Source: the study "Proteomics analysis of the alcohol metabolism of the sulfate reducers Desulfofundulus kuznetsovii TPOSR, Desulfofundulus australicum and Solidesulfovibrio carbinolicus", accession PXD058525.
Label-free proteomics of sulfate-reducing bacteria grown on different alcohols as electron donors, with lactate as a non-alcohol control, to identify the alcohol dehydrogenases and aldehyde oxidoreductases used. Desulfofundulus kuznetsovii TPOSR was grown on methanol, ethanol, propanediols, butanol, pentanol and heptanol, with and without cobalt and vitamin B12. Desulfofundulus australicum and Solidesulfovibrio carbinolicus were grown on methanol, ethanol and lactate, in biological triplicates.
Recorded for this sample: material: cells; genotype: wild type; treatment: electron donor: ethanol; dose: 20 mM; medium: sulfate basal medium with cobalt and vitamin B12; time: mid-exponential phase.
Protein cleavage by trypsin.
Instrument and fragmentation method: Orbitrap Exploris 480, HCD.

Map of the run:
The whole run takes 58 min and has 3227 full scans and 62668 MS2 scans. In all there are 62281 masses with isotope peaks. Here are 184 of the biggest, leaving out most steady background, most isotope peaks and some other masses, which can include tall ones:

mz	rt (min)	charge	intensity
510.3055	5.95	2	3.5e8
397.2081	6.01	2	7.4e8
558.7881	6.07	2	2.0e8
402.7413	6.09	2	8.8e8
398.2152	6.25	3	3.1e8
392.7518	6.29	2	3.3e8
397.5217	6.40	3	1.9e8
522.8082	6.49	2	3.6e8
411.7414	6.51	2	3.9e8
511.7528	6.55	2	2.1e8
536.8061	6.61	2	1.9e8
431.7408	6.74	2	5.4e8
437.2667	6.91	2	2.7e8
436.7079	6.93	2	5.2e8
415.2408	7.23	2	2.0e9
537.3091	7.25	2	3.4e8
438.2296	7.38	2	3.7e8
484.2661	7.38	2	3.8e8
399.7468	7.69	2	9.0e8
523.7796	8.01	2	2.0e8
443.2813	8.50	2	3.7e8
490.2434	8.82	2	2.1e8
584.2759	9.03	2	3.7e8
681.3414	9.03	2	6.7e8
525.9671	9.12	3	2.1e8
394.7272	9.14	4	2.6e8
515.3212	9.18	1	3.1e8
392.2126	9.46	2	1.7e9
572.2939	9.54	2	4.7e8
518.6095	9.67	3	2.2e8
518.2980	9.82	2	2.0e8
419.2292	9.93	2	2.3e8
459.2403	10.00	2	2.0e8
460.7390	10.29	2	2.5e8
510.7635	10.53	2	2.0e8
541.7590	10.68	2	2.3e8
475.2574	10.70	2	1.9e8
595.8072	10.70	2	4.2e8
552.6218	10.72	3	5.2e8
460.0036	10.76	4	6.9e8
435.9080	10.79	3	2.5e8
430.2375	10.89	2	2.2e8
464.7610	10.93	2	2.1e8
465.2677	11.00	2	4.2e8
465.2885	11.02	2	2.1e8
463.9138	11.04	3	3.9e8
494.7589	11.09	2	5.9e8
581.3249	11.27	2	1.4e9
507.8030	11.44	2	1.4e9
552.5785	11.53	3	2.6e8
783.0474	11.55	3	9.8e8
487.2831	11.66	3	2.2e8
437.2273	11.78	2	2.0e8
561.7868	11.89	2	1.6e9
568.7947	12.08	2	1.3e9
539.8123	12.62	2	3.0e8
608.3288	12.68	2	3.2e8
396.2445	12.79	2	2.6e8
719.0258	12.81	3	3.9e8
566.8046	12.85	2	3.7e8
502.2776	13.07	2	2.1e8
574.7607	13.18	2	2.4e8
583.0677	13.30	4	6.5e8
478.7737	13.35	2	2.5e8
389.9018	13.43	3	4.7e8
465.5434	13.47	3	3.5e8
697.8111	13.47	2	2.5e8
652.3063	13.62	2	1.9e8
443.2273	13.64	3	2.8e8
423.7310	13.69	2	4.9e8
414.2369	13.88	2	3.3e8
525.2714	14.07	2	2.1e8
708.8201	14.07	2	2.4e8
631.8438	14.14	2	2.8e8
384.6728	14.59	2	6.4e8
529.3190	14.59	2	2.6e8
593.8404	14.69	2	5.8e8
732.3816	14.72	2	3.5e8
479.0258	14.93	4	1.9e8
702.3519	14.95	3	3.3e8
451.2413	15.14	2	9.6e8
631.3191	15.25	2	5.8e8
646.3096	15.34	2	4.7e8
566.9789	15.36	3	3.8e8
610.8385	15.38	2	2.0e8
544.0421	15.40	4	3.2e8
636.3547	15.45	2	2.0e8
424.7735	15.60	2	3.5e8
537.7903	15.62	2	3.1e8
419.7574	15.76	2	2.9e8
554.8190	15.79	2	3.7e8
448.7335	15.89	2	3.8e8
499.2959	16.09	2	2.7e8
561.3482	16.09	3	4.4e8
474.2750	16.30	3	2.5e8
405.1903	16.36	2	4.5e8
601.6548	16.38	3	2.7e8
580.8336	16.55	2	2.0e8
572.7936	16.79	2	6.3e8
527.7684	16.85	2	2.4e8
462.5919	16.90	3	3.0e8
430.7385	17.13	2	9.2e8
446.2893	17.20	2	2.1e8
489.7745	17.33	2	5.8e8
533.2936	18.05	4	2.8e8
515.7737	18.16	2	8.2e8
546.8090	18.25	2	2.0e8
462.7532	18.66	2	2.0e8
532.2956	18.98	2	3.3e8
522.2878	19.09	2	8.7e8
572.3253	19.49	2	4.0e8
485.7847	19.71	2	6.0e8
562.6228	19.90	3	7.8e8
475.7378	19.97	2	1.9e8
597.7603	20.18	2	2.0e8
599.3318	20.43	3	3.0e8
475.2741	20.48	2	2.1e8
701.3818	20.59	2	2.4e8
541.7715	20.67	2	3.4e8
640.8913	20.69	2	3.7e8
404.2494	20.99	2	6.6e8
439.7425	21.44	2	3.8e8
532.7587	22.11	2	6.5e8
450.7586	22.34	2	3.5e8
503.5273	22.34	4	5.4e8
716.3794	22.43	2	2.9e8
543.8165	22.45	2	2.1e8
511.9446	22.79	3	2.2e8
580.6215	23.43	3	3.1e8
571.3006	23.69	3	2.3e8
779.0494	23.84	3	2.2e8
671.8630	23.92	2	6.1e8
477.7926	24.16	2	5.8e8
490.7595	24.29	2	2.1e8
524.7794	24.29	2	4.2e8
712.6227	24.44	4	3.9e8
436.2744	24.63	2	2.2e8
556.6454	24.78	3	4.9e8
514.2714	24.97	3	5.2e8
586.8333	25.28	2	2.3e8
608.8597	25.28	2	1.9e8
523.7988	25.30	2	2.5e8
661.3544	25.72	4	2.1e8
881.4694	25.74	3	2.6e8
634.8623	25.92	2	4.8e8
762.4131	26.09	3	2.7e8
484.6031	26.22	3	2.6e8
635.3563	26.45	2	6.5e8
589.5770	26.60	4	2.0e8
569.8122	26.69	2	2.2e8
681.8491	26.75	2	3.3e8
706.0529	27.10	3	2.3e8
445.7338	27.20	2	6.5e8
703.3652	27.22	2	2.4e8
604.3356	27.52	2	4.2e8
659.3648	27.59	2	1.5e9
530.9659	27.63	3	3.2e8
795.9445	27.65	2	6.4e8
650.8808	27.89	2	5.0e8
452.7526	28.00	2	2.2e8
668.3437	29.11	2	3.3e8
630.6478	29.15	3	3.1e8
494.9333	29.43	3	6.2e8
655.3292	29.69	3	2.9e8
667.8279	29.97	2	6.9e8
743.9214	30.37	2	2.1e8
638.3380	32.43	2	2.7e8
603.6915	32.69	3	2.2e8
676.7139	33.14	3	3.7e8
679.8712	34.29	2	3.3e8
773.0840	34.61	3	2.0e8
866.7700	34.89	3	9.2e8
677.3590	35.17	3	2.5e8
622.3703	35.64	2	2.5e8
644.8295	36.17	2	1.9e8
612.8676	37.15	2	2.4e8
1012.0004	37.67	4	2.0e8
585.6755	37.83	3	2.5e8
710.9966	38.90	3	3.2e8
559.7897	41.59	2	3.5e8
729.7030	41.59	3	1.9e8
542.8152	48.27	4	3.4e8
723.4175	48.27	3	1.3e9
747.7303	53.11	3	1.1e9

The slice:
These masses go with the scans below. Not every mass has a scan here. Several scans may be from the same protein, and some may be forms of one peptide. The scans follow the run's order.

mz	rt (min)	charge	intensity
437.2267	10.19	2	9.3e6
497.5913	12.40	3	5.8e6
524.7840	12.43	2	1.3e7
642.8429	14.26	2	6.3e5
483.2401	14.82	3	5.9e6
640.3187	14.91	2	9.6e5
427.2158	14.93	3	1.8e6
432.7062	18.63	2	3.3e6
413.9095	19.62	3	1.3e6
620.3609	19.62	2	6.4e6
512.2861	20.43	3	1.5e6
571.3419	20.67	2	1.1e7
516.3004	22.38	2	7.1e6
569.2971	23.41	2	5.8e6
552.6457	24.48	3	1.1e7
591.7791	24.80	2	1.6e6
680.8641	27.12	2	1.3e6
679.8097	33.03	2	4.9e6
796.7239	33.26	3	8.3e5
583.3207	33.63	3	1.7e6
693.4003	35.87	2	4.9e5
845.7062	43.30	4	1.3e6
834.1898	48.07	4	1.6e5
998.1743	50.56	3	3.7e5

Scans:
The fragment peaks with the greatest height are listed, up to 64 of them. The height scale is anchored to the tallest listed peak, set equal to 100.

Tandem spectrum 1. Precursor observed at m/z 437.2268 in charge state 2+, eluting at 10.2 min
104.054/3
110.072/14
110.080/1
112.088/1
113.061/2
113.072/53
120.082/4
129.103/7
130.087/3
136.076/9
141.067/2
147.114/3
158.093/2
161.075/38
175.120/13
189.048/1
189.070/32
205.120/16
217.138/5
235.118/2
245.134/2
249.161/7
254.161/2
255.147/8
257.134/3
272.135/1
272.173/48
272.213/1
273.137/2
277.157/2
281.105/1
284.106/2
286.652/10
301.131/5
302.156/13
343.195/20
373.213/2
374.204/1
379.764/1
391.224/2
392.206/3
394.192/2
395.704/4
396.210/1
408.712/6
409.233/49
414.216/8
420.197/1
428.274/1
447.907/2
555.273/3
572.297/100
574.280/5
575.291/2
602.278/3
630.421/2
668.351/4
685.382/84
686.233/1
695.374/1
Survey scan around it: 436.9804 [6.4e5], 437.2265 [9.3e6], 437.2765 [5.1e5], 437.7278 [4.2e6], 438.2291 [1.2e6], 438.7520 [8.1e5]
Proposed sequence: GMLYHPR
Chance of being right: 0.99
Fragment annotation:
y1 175.120
y2 272.173
y3 409.233
y4 572.297
y4++ 286.652
y5 685.382
y5++ 343.195
y6++ 408.712
b2 189.070
b3 302.156
b5 602.278
y1-NH3 158.093
y2-H2O 254.161
y2-NH3 255.147
y3-H2O 391.224
y3-NH3 392.206
y4-NH3 555.273
y5-NH3 668.351
a2 161.075
a5 574.280
internal-ML-CO 217.138
internal-ML 245.134
internal-LY-CO 249.161
internal-YH-CO 273.137
internal-LY 277.157
internal-YH 301.131
internal-LYH 414.216
immonium M 104.054
immonium H 110.072
immonium R-NH3 112.088
immonium Y 136.076

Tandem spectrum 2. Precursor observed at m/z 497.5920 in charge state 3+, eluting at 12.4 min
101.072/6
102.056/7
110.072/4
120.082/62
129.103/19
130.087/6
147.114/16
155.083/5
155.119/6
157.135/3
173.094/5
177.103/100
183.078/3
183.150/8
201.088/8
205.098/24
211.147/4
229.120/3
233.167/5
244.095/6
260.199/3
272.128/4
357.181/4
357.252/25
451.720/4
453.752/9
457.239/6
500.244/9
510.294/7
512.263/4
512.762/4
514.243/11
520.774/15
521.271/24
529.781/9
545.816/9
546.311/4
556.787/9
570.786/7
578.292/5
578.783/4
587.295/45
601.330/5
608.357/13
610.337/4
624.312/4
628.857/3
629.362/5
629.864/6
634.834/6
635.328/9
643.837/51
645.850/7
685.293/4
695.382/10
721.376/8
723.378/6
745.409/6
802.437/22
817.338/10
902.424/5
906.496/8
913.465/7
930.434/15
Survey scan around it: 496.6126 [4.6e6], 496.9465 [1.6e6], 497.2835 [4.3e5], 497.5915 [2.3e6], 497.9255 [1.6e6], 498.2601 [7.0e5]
Proposed sequence: GFLDQQGHGGHPIK
Chance of being right: 0.99
Fragment annotation:
y1 147.114
y2 260.199
y3 357.252
y6 608.357
y7 745.409
y8 802.437
y10++ 529.781
y11++ 587.295
y12++ 643.837
b2 205.098
y1-H2O 129.103
y1-NH3 130.087
y9-NH3 913.465
y9-NH3++ 457.239
y10-NH3++ 521.271
y11-H2O++ 578.292
y11-NH3++ 578.783
y12-H2O++ 634.834
y12-NH3++ 635.328
a2 177.103
internal-PI-CO 183.150
internal-PI 211.147
internal-LD 229.120
internal-DQ 244.095
internal-LDQ 357.181
immonium Q 101.072
immonium H 110.072
immonium F 120.082

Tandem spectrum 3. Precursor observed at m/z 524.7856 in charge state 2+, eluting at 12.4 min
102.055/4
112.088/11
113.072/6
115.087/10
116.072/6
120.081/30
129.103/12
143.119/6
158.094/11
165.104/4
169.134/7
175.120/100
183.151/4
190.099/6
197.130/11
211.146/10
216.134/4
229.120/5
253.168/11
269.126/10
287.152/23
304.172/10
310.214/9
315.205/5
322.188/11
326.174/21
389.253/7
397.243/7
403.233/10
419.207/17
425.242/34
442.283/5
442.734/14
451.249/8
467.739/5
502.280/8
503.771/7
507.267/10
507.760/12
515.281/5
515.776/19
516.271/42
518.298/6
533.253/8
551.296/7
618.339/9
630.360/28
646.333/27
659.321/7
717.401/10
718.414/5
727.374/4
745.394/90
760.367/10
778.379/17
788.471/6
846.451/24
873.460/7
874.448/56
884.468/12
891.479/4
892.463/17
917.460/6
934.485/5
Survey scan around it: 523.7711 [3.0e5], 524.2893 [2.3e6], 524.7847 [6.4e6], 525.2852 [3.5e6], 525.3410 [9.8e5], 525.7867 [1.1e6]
Proposed sequence: FRDNLVER
Chance of being right: 0.99
Fragment annotation:
y1 175.120
y3 403.233
y5 630.360
y7++ 451.249
b3 419.207
b4 533.253
b5 646.333
b6 745.394
b7 874.448
y1-NH3 158.094
y6-H2O 727.374
y7-NH3 884.468
y7-NH3++ 442.734
b2-NH3 287.152
a5 618.339
a7 846.451
parent-H2O++ 515.776
parent-NH3++ 516.271
internal-VE 229.120
immonium E 102.055
immonium R-NH3 112.088
immonium F 120.081

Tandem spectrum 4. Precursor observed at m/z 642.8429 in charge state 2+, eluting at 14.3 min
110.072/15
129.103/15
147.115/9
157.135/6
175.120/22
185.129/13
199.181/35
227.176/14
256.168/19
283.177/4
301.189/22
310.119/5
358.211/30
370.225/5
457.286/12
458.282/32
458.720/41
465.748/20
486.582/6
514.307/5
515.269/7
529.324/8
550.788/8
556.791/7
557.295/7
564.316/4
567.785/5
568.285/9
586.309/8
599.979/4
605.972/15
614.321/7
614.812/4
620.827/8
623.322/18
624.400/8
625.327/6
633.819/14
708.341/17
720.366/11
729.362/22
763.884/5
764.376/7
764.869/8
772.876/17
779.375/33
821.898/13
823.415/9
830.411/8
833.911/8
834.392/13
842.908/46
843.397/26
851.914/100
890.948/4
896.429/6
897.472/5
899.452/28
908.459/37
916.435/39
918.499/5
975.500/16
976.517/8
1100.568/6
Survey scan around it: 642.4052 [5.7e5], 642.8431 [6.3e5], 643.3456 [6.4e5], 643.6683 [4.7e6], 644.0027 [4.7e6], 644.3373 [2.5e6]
Proposed sequence: LAAIHAEMTATR
Chance of being right: 0.99
Fragment annotation:
y1 175.120
y6 708.341
y7 779.375
y8 916.435
y8++ 458.720
y9++ 515.269
y10 1100.568
y10++ 550.788
y11++ 586.309
b2 185.129
b3 256.168
a2 157.135
immonium H 110.072

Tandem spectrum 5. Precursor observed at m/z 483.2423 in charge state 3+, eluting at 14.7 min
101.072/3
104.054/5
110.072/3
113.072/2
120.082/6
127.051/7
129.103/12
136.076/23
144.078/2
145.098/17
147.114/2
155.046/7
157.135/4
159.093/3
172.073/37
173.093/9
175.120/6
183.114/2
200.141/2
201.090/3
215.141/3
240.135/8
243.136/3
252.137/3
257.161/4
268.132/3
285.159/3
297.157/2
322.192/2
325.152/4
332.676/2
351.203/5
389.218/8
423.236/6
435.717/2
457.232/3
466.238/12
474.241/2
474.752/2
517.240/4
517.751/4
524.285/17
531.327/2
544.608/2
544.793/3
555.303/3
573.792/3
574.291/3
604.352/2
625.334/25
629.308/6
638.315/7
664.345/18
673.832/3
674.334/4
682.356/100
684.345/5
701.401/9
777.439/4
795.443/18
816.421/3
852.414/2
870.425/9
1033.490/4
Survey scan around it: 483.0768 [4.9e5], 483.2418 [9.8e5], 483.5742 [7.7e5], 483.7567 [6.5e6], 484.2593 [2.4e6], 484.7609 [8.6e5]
Proposed sequence: TAELYWEDRHK
Chance of being right: 0.99
Fragment annotation:
y1 147.114
y4 555.303
y5 684.345
y6 870.425
y6++ 435.717
y7 1033.490
y8++ 573.792
y9++ 638.315
y10++ 673.832
b2 173.093
y1-H2O 129.103
y6-H2O 852.414
y9-H2O++ 629.308
a2 145.098
immonium H 110.072
immonium Y 136.076
immonium W 159.093
y8++ iso1 574.291
y10++ iso1 674.334

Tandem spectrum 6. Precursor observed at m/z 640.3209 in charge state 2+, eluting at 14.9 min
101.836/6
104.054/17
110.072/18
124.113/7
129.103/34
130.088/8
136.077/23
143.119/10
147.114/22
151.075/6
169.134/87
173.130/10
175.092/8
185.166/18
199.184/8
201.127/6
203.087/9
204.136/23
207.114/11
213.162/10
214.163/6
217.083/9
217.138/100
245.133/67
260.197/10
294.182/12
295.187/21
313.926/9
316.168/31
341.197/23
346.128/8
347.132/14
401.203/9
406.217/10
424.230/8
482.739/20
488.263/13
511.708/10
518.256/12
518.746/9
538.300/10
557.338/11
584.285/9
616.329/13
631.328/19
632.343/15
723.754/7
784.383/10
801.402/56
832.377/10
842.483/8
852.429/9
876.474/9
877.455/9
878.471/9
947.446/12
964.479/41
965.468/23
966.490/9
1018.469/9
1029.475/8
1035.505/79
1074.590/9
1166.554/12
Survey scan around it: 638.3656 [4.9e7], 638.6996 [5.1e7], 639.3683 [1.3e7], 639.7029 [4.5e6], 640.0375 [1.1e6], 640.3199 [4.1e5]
Proposed sequence: LMAYGQQFHGK
Chance of being right: 0.99
Fragment annotation:
y1 147.114
y2 204.136
y3 341.197
y4 488.263
y5 616.329
y7 801.402
y7++ 401.203
y8 964.479
y8++ 482.739
y9 1035.505
y9++ 518.256
y10 1166.554
b2 245.133
b3 316.168
y1-H2O 129.103
y1-NH3 130.088
y7-NH3 784.383
y8-NH3 947.446
y9-NH3 1018.469
a2 217.138
parent-H2O++ 631.328
internal-MA-CO 175.092
internal-MA 203.087
immonium M 104.054
immonium H 110.072
immonium Y 136.077

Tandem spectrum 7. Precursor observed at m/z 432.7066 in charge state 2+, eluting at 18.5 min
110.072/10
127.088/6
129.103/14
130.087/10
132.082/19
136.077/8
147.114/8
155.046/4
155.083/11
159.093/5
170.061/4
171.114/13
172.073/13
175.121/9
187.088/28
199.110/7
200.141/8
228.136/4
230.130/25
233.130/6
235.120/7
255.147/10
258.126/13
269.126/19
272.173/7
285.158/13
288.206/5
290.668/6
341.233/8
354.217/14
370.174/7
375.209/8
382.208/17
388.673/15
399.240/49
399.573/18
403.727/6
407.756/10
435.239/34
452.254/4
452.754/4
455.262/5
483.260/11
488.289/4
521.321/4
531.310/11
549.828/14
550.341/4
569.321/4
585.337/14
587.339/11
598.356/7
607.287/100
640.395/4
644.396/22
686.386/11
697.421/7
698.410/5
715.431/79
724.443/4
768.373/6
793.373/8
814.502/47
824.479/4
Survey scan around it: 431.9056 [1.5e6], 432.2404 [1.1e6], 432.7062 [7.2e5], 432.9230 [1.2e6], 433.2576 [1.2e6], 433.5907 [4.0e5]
Proposed sequence: AWGDYPR
Chance of being right: 0.98
Fragment annotation:
y1 175.121
y2 272.173
y3 435.239
y5 607.287
y6 793.373
b2 258.126
y2-NH3 255.147
y6-NH3++ 388.673
a2 230.130
immonium Y 136.077
immonium W 159.093
Probably mixed in: TPGNIVAIRPMK, 3+, precursor 432.92. Ions: y1 147.114, b2 199.110, b4 370.174, y3 375.209, b5 483.260, y4 531.310, y5 644.396, y6 715.431, y7 814.502

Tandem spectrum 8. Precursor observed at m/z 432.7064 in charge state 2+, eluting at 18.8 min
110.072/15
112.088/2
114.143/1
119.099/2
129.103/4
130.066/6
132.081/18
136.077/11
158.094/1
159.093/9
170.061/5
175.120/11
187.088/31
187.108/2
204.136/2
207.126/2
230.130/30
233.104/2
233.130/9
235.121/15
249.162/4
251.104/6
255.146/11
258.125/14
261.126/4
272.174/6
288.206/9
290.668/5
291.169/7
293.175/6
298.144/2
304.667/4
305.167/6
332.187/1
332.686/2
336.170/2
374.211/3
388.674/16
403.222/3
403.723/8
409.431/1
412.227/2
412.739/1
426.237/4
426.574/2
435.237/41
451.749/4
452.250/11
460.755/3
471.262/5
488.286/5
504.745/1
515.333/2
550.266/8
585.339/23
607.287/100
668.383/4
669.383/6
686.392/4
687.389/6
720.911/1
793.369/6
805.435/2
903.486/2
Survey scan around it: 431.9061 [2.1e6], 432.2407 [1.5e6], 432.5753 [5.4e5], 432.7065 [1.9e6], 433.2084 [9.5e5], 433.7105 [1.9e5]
Same precursor as scan 7 and at about the same time. The peaks in common include that scan's b2, y1, y2, y3, y5 and y6.
Proposed sequence: AWGDYPR
Chance of being right: 0.99
Fragment annotation:
y1 175.120
y2 272.174
y3 435.237
y4 550.266
y5 607.287
y6 793.369
b2 258.125
y1-NH3 158.094
y2-NH3 255.146
y6-NH3++ 388.674
a2 230.130
immonium R-NH3 112.088
immonium Y 136.077
immonium W 159.093
Probably mixed in: PYIPHTPAEIR, 3+, precursor 431.91. Ions: b2 261.126, y2 288.206, b3 374.211, b4 471.262, y4 488.286, y5 585.339, y6 686.392

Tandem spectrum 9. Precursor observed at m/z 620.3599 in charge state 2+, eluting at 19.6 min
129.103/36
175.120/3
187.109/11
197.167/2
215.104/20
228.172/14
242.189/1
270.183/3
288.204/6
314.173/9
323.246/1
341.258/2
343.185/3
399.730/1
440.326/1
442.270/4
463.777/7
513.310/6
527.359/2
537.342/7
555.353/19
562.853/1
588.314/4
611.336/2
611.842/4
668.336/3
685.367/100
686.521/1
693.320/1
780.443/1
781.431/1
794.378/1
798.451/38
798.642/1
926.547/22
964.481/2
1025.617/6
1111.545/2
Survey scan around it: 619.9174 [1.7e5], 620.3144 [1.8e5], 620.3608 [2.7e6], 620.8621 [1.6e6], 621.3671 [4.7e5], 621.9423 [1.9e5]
Proposed sequence: DVVKLPGNEIR
Chance of being right: 0.99
Fragment annotation:
y1 175.120
y2 288.204
y5 588.314
y6 685.367
y6++ 343.185
y7 798.451
y7++ 399.730
y8 926.547
y8++ 463.777
y9 1025.617
y9++ 513.310
b2 215.104
b3 314.173
b4 442.270
b5 555.353
y6-NH3 668.336
y7-H2O 780.443
y7-NH3 781.431
b5-H2O 537.342
a2 187.109
a5 527.359
parent-NH3++ 611.842
internal-VK 228.172
internal-KL 242.189
internal-VKL 341.258
internal-VVKL 440.326

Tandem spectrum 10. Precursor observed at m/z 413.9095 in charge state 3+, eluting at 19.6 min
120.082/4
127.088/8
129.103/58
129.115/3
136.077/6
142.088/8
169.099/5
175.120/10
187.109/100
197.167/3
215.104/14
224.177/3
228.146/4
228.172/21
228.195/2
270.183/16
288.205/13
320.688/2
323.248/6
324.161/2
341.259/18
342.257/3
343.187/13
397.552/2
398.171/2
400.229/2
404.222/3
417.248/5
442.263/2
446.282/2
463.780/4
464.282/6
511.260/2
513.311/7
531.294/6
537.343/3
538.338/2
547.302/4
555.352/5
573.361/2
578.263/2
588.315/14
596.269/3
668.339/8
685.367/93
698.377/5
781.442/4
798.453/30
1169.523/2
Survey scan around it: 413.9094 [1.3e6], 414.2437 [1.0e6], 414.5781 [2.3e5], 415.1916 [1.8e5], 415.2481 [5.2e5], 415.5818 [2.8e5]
Same neutral mass as scan 9, in a different charge state and at about the same time. Shared peaks include scan 9's y1, y2, y5, y6, y6++, y7, y8++ and y9++.
Proposed sequence: DVVKLPGNEIR
Chance of being right: 0.99
Fragment annotation:
y1 175.120
y2 288.205
y3 417.248
y4 531.294
y5 588.315
y6 685.367
y6++ 343.187
y7 798.453
y8++ 463.780
y9++ 513.311
b2 215.104
b4 442.263
b5 555.352
y6-NH3 668.339
b5-H2O 537.343
a2 187.109
internal-VK 228.172
internal-VKL 341.259
internal-PGNE 398.171
immonium R 129.115

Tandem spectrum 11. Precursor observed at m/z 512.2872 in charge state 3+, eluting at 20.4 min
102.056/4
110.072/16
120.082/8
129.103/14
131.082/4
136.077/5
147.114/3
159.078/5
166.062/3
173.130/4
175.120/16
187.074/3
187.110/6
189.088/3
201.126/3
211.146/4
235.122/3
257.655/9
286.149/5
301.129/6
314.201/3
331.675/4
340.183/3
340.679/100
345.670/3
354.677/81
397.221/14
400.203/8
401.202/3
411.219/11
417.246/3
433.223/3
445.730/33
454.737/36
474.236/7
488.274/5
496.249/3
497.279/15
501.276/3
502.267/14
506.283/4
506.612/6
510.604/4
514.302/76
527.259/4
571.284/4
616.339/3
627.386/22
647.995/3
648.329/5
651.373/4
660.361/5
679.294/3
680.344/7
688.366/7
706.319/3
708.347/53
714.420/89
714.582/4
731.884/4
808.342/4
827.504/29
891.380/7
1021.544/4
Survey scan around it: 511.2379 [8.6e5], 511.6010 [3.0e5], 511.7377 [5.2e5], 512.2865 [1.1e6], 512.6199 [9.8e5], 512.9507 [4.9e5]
Proposed sequence: SERTPHISLPLER
Chance of being right: 0.99
Fragment annotation:
y1 175.120
y3 417.246
y4 514.302
y4++ 257.655
y5 627.386
y5++ 314.201
y6 714.420
y7 827.504
b4 474.236
b5 571.284
b5++ 286.149
b6 708.347
b6++ 354.677
b7++ 411.219
b8++ 454.737
b9 1021.544
b11++ 616.339
y4-NH3 497.279
y11-NH3++ 651.373
b6-H2O++ 345.670
b8-H2O++ 445.730
b9-H2O++ 502.267
a2 189.088
parent-H2O+++ 506.283
parent-NH3+++ 506.612
internal-IS-CO 173.130
internal-IS 201.126
internal-LP 211.146
internal-PH 235.122
immonium E 102.056
immonium H 110.072

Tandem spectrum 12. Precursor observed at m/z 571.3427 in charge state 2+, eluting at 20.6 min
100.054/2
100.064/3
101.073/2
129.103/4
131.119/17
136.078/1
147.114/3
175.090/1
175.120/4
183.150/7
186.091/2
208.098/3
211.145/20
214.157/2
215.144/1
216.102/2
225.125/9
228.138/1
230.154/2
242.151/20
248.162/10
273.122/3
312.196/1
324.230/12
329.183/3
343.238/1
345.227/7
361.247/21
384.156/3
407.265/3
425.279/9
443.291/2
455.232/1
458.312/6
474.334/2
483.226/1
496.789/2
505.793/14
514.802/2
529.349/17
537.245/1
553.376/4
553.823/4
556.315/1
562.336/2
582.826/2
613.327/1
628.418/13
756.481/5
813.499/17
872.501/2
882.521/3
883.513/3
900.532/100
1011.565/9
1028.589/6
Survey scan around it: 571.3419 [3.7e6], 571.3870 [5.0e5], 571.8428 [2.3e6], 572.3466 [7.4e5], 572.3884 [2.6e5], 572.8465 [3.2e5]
Proposed sequence: IQSGQVALGLR
Chance of being right: 0.99
Fragment annotation:
y1 175.120
y3 345.227
y4 458.312
y5 529.349
y6 628.418
y7 756.481
y8 813.499
y9 900.532
y10 1028.589
y10++ 514.802
b2 242.151
b3 329.183
y9-H2O 882.521
y9-NH3 883.513
y10-NH3 1011.565
y10-H2O++ 505.793
b2-NH3 225.125
a2 214.157
parent-H2O++ 562.336
internal-QSG 273.122

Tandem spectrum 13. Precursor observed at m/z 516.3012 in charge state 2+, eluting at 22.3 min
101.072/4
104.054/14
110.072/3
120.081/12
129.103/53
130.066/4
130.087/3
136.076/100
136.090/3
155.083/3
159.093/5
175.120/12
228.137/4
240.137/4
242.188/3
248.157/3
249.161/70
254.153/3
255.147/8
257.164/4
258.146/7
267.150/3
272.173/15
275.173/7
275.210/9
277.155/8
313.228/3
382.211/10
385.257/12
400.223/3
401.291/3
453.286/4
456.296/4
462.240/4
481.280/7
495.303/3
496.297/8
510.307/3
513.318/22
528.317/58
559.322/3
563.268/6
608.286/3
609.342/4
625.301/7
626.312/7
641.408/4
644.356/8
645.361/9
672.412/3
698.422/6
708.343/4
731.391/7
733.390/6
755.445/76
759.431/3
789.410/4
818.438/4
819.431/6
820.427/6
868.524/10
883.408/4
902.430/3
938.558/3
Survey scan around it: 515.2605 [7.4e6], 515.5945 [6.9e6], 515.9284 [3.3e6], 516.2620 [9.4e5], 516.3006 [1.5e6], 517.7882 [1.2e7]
Proposed sequence: YLGGLPGVQK
Chance of being right: 0.99
Fragment annotation:
y2 275.173
y5 528.317
y6 641.408
y7 698.422
y8 755.445
y9 868.524
b2 277.155
y1-H2O 129.103
y1-NH3 130.087
y2-H2O 257.164
y2-NH3 258.146
a2 249.161
internal-PG 155.083
internal-VQ 228.137
internal-PGV 254.153
internal-PGVQ 382.211
immonium Q 101.072
immonium Y 136.076

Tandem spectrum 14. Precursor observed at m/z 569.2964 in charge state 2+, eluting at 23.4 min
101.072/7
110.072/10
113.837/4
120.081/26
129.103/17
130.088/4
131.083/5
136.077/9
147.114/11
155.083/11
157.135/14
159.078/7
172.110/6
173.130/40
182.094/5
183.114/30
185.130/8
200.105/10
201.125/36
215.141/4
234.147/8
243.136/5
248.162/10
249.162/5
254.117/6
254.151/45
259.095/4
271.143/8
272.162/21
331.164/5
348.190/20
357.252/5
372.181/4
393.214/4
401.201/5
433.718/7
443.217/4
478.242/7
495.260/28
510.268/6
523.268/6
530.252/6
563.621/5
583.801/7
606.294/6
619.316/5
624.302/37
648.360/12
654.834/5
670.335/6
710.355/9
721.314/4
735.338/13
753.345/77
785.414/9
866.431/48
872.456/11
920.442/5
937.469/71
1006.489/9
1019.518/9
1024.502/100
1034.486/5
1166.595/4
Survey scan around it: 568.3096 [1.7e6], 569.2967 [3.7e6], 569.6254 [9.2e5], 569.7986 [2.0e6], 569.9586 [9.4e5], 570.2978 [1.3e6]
Proposed sequence: ISALEEFNSK
Chance of being right: 0.99
Fragment annotation:
y1 147.114
y2 234.147
y3 348.190
y4 495.260
y5 624.302
y6 753.345
y7 866.431
y7++ 433.718
y8 937.469
y9 1024.502
b2 201.125
b3 272.162
y1-H2O 129.103
y1-NH3 130.088
y3-NH3 331.164
y5-H2O 606.294
y6-H2O 735.338
y8-NH3 920.442
y9-H2O 1006.489
b2-H2O 183.114
b3-H2O 254.151
a2 173.130
internal-SA-CO 131.083
internal-AL-CO 157.135
internal-SA 159.078
internal-AL 185.130
internal-LE-CO 215.141
internal-LE 243.136
internal-EE 259.095
internal-LEE 372.181
internal-ALEE 443.217
immonium F 120.081
Probably mixed in: QAAQAAFFSHGLTETK, 3+, precursor 569.62. Ions: b2 200.105, y2 248.162, b3 271.143, y6 648.360, y8 872.456, y9 1019.518, y10 1166.595

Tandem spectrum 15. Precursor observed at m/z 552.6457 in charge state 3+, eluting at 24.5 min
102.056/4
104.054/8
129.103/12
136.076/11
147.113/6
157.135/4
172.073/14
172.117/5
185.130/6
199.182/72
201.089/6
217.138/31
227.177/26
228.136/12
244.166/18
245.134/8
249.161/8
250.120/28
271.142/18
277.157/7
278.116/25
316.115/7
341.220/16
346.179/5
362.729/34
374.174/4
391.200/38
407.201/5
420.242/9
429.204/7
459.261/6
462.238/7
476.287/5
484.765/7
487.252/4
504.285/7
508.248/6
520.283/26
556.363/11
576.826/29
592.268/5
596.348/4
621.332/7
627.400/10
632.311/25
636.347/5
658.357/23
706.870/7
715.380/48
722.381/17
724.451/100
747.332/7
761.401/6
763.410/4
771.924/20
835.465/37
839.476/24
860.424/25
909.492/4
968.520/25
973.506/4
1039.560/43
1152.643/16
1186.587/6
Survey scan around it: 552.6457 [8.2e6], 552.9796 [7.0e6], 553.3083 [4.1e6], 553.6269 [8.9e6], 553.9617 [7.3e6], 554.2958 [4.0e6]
Proposed sequence: ILNYLAEDPAGRVPK
Chance of being right: 0.99
Fragment annotation:
y1 147.113
y2 244.166
y5 556.363
y6 627.400
y7 724.451
y7++ 362.729
y8 839.476
y8++ 420.242
y9 968.520
y9++ 484.765
y10 1039.560
y10++ 520.283
y11 1152.643
y11++ 576.826
y12++ 658.357
y13++ 715.380
y14++ 771.924
b2 227.177
b3 341.220
b4 504.285
y1-H2O 129.103
y13-NH3++ 706.870
y14-NH3++ 763.410
a2 199.182
a4 476.287
internal-LA-CO 157.135
internal-LA 185.130
internal-AE 201.089
internal-LN 228.136
internal-YL-CO 249.161
internal-NY-CO 250.120
internal-YL 277.157
internal-NY 278.116
internal-AED 316.115
internal-LNY 391.200
internal-NYLA 462.238
immonium E 102.056
immonium Y 136.076

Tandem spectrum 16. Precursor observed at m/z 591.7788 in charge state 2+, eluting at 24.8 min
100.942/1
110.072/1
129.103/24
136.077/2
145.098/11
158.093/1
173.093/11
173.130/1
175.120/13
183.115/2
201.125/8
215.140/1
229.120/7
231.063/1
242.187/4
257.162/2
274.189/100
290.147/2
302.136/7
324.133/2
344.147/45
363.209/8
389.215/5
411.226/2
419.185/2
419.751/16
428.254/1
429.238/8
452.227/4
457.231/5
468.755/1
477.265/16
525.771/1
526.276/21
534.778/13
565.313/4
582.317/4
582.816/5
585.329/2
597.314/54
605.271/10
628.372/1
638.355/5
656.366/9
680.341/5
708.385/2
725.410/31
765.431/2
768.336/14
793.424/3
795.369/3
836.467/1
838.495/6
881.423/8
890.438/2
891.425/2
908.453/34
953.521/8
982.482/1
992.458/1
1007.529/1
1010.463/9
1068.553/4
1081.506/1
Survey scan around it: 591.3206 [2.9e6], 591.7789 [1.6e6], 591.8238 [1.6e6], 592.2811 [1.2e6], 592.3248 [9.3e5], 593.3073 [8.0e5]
Relative to scan 5, the neutral mass is about 265.16 Da lighter. The peaks in common include that scan's b2. Moved by the same mass: that scan's y4 to 290.147 (y2 here), y6 to 605.271 (y4 here), y7 to 768.336 (y5 here).
Proposed sequence: TAELYWEDR
Chance of being right: 0.99
Fragment annotation:
y1 175.120
y2 290.147
y4 605.271
y5 768.336
y6 881.423
y7 1010.463
y8 1081.506
b2 173.093
b3 302.136
y1-NH3 158.093
y7-H2O 992.458
a2 145.098
immonium Y 136.077

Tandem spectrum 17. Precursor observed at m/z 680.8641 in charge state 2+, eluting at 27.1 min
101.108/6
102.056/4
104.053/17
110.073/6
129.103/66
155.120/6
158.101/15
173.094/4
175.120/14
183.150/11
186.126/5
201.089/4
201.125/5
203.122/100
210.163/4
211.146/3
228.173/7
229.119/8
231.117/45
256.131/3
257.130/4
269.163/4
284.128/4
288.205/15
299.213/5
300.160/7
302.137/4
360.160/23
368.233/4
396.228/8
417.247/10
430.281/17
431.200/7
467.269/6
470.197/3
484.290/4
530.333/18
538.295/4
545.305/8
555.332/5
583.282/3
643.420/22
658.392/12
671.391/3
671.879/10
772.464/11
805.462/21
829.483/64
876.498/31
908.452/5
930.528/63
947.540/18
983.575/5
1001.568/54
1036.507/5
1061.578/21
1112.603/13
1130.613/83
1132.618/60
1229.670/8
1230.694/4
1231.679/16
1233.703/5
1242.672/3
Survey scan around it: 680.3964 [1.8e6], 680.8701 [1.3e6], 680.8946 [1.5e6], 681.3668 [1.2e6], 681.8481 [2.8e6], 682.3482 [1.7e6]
Proposed sequence: MVEATGEIIEIR
Chance of being right: 0.99
Fragment annotation:
y1 175.120
y2 288.205
y3 417.247
y4 530.333
y5 643.420
y6 772.464
y7 829.483
y8 930.528
y9 1001.568
y10 1130.613
y11 1229.670
b2 231.117
b3 360.160
b4 431.200
y10-H2O 1112.603
a2 203.122
internal-AT 173.094
internal-EA 201.089
internal-VE-CO 201.125
internal-VE 229.119
internal-EAT-H2O 284.128
internal-VEA 300.160
internal-EAT 302.137
immonium E 102.056
immonium M 104.053

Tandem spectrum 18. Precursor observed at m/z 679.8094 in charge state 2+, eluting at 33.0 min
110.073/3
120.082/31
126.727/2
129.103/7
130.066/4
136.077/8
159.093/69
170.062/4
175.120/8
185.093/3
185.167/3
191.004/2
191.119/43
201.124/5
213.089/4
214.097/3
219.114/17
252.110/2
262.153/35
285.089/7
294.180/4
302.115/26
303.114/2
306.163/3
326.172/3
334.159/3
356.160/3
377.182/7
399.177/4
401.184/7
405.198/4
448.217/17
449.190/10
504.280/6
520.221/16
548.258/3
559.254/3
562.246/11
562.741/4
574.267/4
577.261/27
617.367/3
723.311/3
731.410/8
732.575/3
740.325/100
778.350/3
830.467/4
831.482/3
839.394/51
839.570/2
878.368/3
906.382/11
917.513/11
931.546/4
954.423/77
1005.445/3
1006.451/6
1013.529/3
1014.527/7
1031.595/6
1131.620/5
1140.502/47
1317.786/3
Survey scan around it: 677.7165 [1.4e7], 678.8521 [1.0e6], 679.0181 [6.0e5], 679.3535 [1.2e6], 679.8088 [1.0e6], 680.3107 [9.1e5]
Proposed sequence: AFWDVYEADSR
Chance of being right: 0.99
Fragment annotation:
y1 175.120
y2 262.153
y3 377.182
y4 448.217
y5 577.261
y6 740.325
y7 839.394
y8 954.423
y9 1140.502
b2 219.114
b3 405.198
b4 520.221
y5-H2O 559.254
y9-NH3++ 562.246
a2 191.119
internal-WD 302.115
internal-FW-CO 306.163
internal-FW 334.159
internal-WDV 401.184
internal-FWDV 548.258
immonium F 120.082
immonium Y 136.077
immonium W 159.093
Probably mixed in: NHFASYGEVLSVNLITDR, 3+, precursor 679.02. Ions: b2 252.110, b3 399.177, y4 504.280, y5 617.367, y6 731.410, b8 906.382, y8 917.513, b9 1005.445

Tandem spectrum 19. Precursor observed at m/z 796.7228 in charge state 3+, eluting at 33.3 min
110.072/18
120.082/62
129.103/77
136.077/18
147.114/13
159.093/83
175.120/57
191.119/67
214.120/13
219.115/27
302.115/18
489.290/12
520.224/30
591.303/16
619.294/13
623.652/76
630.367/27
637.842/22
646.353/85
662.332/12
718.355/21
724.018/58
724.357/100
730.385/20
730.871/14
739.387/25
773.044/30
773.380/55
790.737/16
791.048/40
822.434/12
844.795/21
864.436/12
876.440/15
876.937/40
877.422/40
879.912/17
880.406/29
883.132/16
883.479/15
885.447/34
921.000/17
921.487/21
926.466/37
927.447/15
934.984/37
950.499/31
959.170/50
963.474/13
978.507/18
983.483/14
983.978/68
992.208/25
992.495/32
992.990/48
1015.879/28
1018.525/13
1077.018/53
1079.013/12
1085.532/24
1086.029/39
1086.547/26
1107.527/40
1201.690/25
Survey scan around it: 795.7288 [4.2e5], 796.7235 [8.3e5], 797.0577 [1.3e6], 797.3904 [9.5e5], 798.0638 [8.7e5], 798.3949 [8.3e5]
Against scan 18, this peptide measures about 1029.54 Da heavier. The peaks in common include scan 18's b2, b4 and y1.
Proposed sequence: AFWDVYEADSRFRDNLVER
Chance of being right: 0.90
Fragment annotation:
y1 175.120
y5 630.367
y10++ 646.353
y12++ 739.387
y14++ 885.447
y15++ 934.984
y16++ 992.495
y17++ 1085.532
y18+++ 773.044
b2 219.115
b4 520.224
b5 619.294
b14++ 879.912
b18++ 1107.527
y7-H2O 883.479
y10-NH3++ 637.842
y12-H2O++ 730.385
y12-NH3++ 730.871
y14-H2O++ 876.440
y14-NH3++ 876.937
y15-NH3++ 926.466
y16-H2O++ 983.483
y16-NH3++ 983.978
y17-NH3++ 1077.018
a2 191.119
a5 591.303
parent-NH3+++ 791.048
internal-WD 302.115
immonium F 120.082
immonium Y 136.077
immonium W 159.093
y18+++ iso1 773.380
b14++ iso1 880.406
y16++ iso1 992.990
y17++ iso1 1086.029

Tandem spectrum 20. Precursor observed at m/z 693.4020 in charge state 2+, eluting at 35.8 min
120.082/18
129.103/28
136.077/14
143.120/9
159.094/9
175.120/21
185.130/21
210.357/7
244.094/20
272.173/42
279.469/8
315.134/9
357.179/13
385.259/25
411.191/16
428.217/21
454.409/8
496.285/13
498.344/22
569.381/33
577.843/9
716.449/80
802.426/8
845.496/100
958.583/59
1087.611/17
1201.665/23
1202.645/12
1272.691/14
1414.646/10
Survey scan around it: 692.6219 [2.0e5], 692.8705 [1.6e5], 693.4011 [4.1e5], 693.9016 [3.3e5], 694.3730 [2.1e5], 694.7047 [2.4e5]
Proposed sequence: LANELEFAIIPR
Chance of being right: 0.90
Fragment annotation:
y1 175.120
y2 272.173
y3 385.259
y4 498.344
y5 569.381
y6 716.449
y7 845.496
y8 958.583
y9 1087.611
y10 1201.665
y11 1272.691
b2 185.130
b4 428.217
b4-NH3 411.191
internal-NE 244.094
internal-ANE 315.134
internal-NEL 357.179
immonium F 120.082

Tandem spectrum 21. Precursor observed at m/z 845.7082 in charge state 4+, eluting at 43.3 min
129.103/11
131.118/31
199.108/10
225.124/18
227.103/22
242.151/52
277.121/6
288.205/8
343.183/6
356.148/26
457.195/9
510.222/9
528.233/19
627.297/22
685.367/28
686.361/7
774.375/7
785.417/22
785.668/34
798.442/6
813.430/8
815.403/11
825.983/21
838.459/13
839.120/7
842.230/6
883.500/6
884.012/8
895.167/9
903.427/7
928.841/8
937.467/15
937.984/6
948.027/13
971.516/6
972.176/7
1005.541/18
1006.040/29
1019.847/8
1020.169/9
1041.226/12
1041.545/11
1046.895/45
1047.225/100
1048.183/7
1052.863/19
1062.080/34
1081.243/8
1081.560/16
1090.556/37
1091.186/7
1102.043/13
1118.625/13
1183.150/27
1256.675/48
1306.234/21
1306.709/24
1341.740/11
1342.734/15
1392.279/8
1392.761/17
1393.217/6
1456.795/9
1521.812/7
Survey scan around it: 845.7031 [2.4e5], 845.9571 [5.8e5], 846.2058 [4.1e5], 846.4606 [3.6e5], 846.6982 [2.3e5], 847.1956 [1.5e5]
Relative to scan 10, this peptide measures about 2140.10 Da heavier. The peaks in common include scan 10's y2, y6, y6++ and y7.
Proposed sequence: IQPEETAVFEILDEDGVVRDVVKLPGNEIR
Chance of being right: 0.90
Fragment annotation:
y2 288.205
y6 685.367
y6++ 343.183
y7 798.442
y15++ 825.983
y16++ 883.500
y17++ 948.027
y18++ 1005.541
y19++ 1062.080
y20++ 1118.625
y21++ 1183.150
y22++ 1256.675
y23++ 1306.234
y24++ 1341.740
y25++ 1392.279
y26++ 1456.795
y26+++ 971.516
y28+++ 1046.895
y28++++ 785.417
b2 242.151
b2-NH3 225.124
internal-PEE 356.148
internal-PEET 457.195
internal-PEETA 528.233
y28++++ iso1 785.668
y18++ iso1 1006.040
y28+++ iso1 1047.225

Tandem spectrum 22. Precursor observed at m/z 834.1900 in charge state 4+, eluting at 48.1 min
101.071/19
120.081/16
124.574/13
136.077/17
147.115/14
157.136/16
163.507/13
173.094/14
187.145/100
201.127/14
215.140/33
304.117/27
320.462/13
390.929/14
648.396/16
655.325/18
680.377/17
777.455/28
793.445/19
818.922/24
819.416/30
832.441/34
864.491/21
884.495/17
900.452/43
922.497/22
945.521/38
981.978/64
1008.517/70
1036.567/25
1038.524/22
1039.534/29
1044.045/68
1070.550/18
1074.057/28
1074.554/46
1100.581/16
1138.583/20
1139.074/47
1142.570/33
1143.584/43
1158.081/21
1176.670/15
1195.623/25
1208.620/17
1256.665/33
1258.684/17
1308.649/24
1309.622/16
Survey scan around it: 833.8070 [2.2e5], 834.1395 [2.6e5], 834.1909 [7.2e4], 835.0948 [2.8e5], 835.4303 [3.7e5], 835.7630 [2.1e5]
Proposed sequence: NKNISFGALIEAIYYSQITHGEPDAALLER
Chance of being right: 0.90
Fragment annotation:
y8 884.495
y10 1070.550
y12 1308.649
y15++ 818.922
y16++ 900.452
y17++ 981.978
y18++ 1038.524
y19++ 1074.057
y20++ 1138.583
b8 832.441
b9 945.521
b12 1258.684
immonium Q 101.071
immonium F 120.081
immonium Y 136.077
y15++ iso1 819.416
y19++ iso1 1074.554

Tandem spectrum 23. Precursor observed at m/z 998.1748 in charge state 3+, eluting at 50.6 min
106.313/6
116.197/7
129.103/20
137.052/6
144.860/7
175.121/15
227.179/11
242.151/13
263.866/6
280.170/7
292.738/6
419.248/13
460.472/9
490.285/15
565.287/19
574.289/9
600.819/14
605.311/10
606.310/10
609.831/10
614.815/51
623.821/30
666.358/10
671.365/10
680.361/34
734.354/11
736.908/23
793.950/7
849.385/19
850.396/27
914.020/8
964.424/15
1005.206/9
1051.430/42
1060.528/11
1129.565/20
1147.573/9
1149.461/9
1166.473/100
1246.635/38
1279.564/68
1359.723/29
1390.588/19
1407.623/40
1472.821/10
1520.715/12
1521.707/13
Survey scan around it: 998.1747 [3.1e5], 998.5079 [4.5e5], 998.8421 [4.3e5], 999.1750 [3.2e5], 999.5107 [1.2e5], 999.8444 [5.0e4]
Proposed sequence: KSGLYEGDPISVLLLQLDSDDEDAMLR
Chance of being right: 0.99
Fragment annotation:
y1 175.121
y3 419.248
y4 490.285
y5 605.311
y6 734.354
y7 849.385
y8 964.424
y9 1051.430
y10 1166.473
y11 1279.564
y12 1407.623
y13 1520.715
y20++ 1129.565
b8 850.396
b10 1060.528
b11 1147.573
b11++ 574.289
b12 1246.635
b12++ 623.821
b13 1359.723
b13++ 680.361
b14 1472.821
b14++ 736.908
b17++ 914.020
y10-NH3 1149.461
y12-NH3 1390.588
b11-H2O++ 565.287
b12-H2O++ 614.815
b13-H2O++ 671.365
internal-LL 227.179
internal-LQ 242.151
y13 iso1 1521.707

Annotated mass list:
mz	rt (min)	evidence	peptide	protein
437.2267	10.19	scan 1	GMLYHPR	FAD-binding oxidoreductase (A0A4P6HLB4)
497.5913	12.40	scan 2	GFLDQQGHGGHPIK	FAD-binding oxidoreductase (A0A4P6HLB4)
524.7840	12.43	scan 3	FRDNLVER	FAD-binding oxidoreductase (A0A4P6HLB4)
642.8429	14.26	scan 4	LAAIHAEMTATR	FAD-binding oxidoreductase (A0A4P6HLB4)
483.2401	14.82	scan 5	TAELYWEDRHK	FAD-binding oxidoreductase (A0A4P6HLB4)
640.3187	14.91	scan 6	LMAYGQQFHGK	FAD-binding oxidoreductase (A0A4P6HLB4)
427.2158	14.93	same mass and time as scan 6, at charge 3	LMAYGQQFHGK	FAD-binding oxidoreductase (A0A4P6HLB4)
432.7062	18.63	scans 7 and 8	AWGDYPR	FAD-binding oxidoreductase (A0A4P6HLB4)
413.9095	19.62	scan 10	DVVKLPGNEIR	FAD-binding oxidoreductase (A0A4P6HLB4)
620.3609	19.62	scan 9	DVVKLPGNEIR	FAD-binding oxidoreductase (A0A4P6HLB4)
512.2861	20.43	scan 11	SERTPHISLPLER	FAD-binding oxidoreductase (A0A4P6HLB4)
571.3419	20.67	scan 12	IQSGQVALGLR	FAD-binding oxidoreductase (A0A4P6HLB4)
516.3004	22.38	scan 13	YLGGLPGVQK	FAD-binding oxidoreductase (A0A4P6HLB4)
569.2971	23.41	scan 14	ISALEEFNSK	FAD-binding oxidoreductase (A0A4P6HLB4)
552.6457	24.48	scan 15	ILNYLAEDPAGRVPK	FAD-binding oxidoreductase (A0A4P6HLB4)
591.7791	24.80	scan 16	TAELYWEDR	FAD-binding oxidoreductase (A0A4P6HLB4)
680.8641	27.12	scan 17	MVEATGEIIEIR	FAD-binding oxidoreductase (A0A4P6HLB4)
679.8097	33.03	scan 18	AFWDVYEADSR	FAD-binding oxidoreductase (A0A4P6HLB4)
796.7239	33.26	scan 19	AFWDVYEADSRFRDNLVER	FAD-binding oxidoreductase (A0A4P6HLB4)
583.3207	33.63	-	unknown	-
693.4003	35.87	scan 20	LANELEFAIIPR	FAD-binding oxidoreductase (A0A4P6HLB4)
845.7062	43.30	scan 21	IQPEETAVFEILDEDGVVRDVVKLPGNEIR	FAD-binding oxidoreductase (A0A4P6HLB4)
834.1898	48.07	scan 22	NKNISFGALIEAIYYSQITHGEPDAALLER	FAD-binding oxidoreductase (A0A4P6HLB4)
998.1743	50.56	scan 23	KSGLYEGDPISVLLLQLDSDDEDAMLR	FAD-binding oxidoreductase (A0A4P6HLB4)

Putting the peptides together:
- Scans 1, 2, 3, 4, 5, 6, 7, 8, 9, 10, 11, 12, 13, 14, 15, 16, 17, 18, 19, 20, 21, 22 and 23: 21 peptides of FAD-binding oxidoreductase (C3Y92_05360, A0A4P6HLB4, Solidesulfovibrio carbinolicus). These scans cover residues 2-14, 74-80, 88-106, 156-167, 267-278, 287-316, 328-337, 396-405, 415-441, 466-476, 586-597, 746-782, 804-828, 831-845 and 849-859 of its 1174 residues.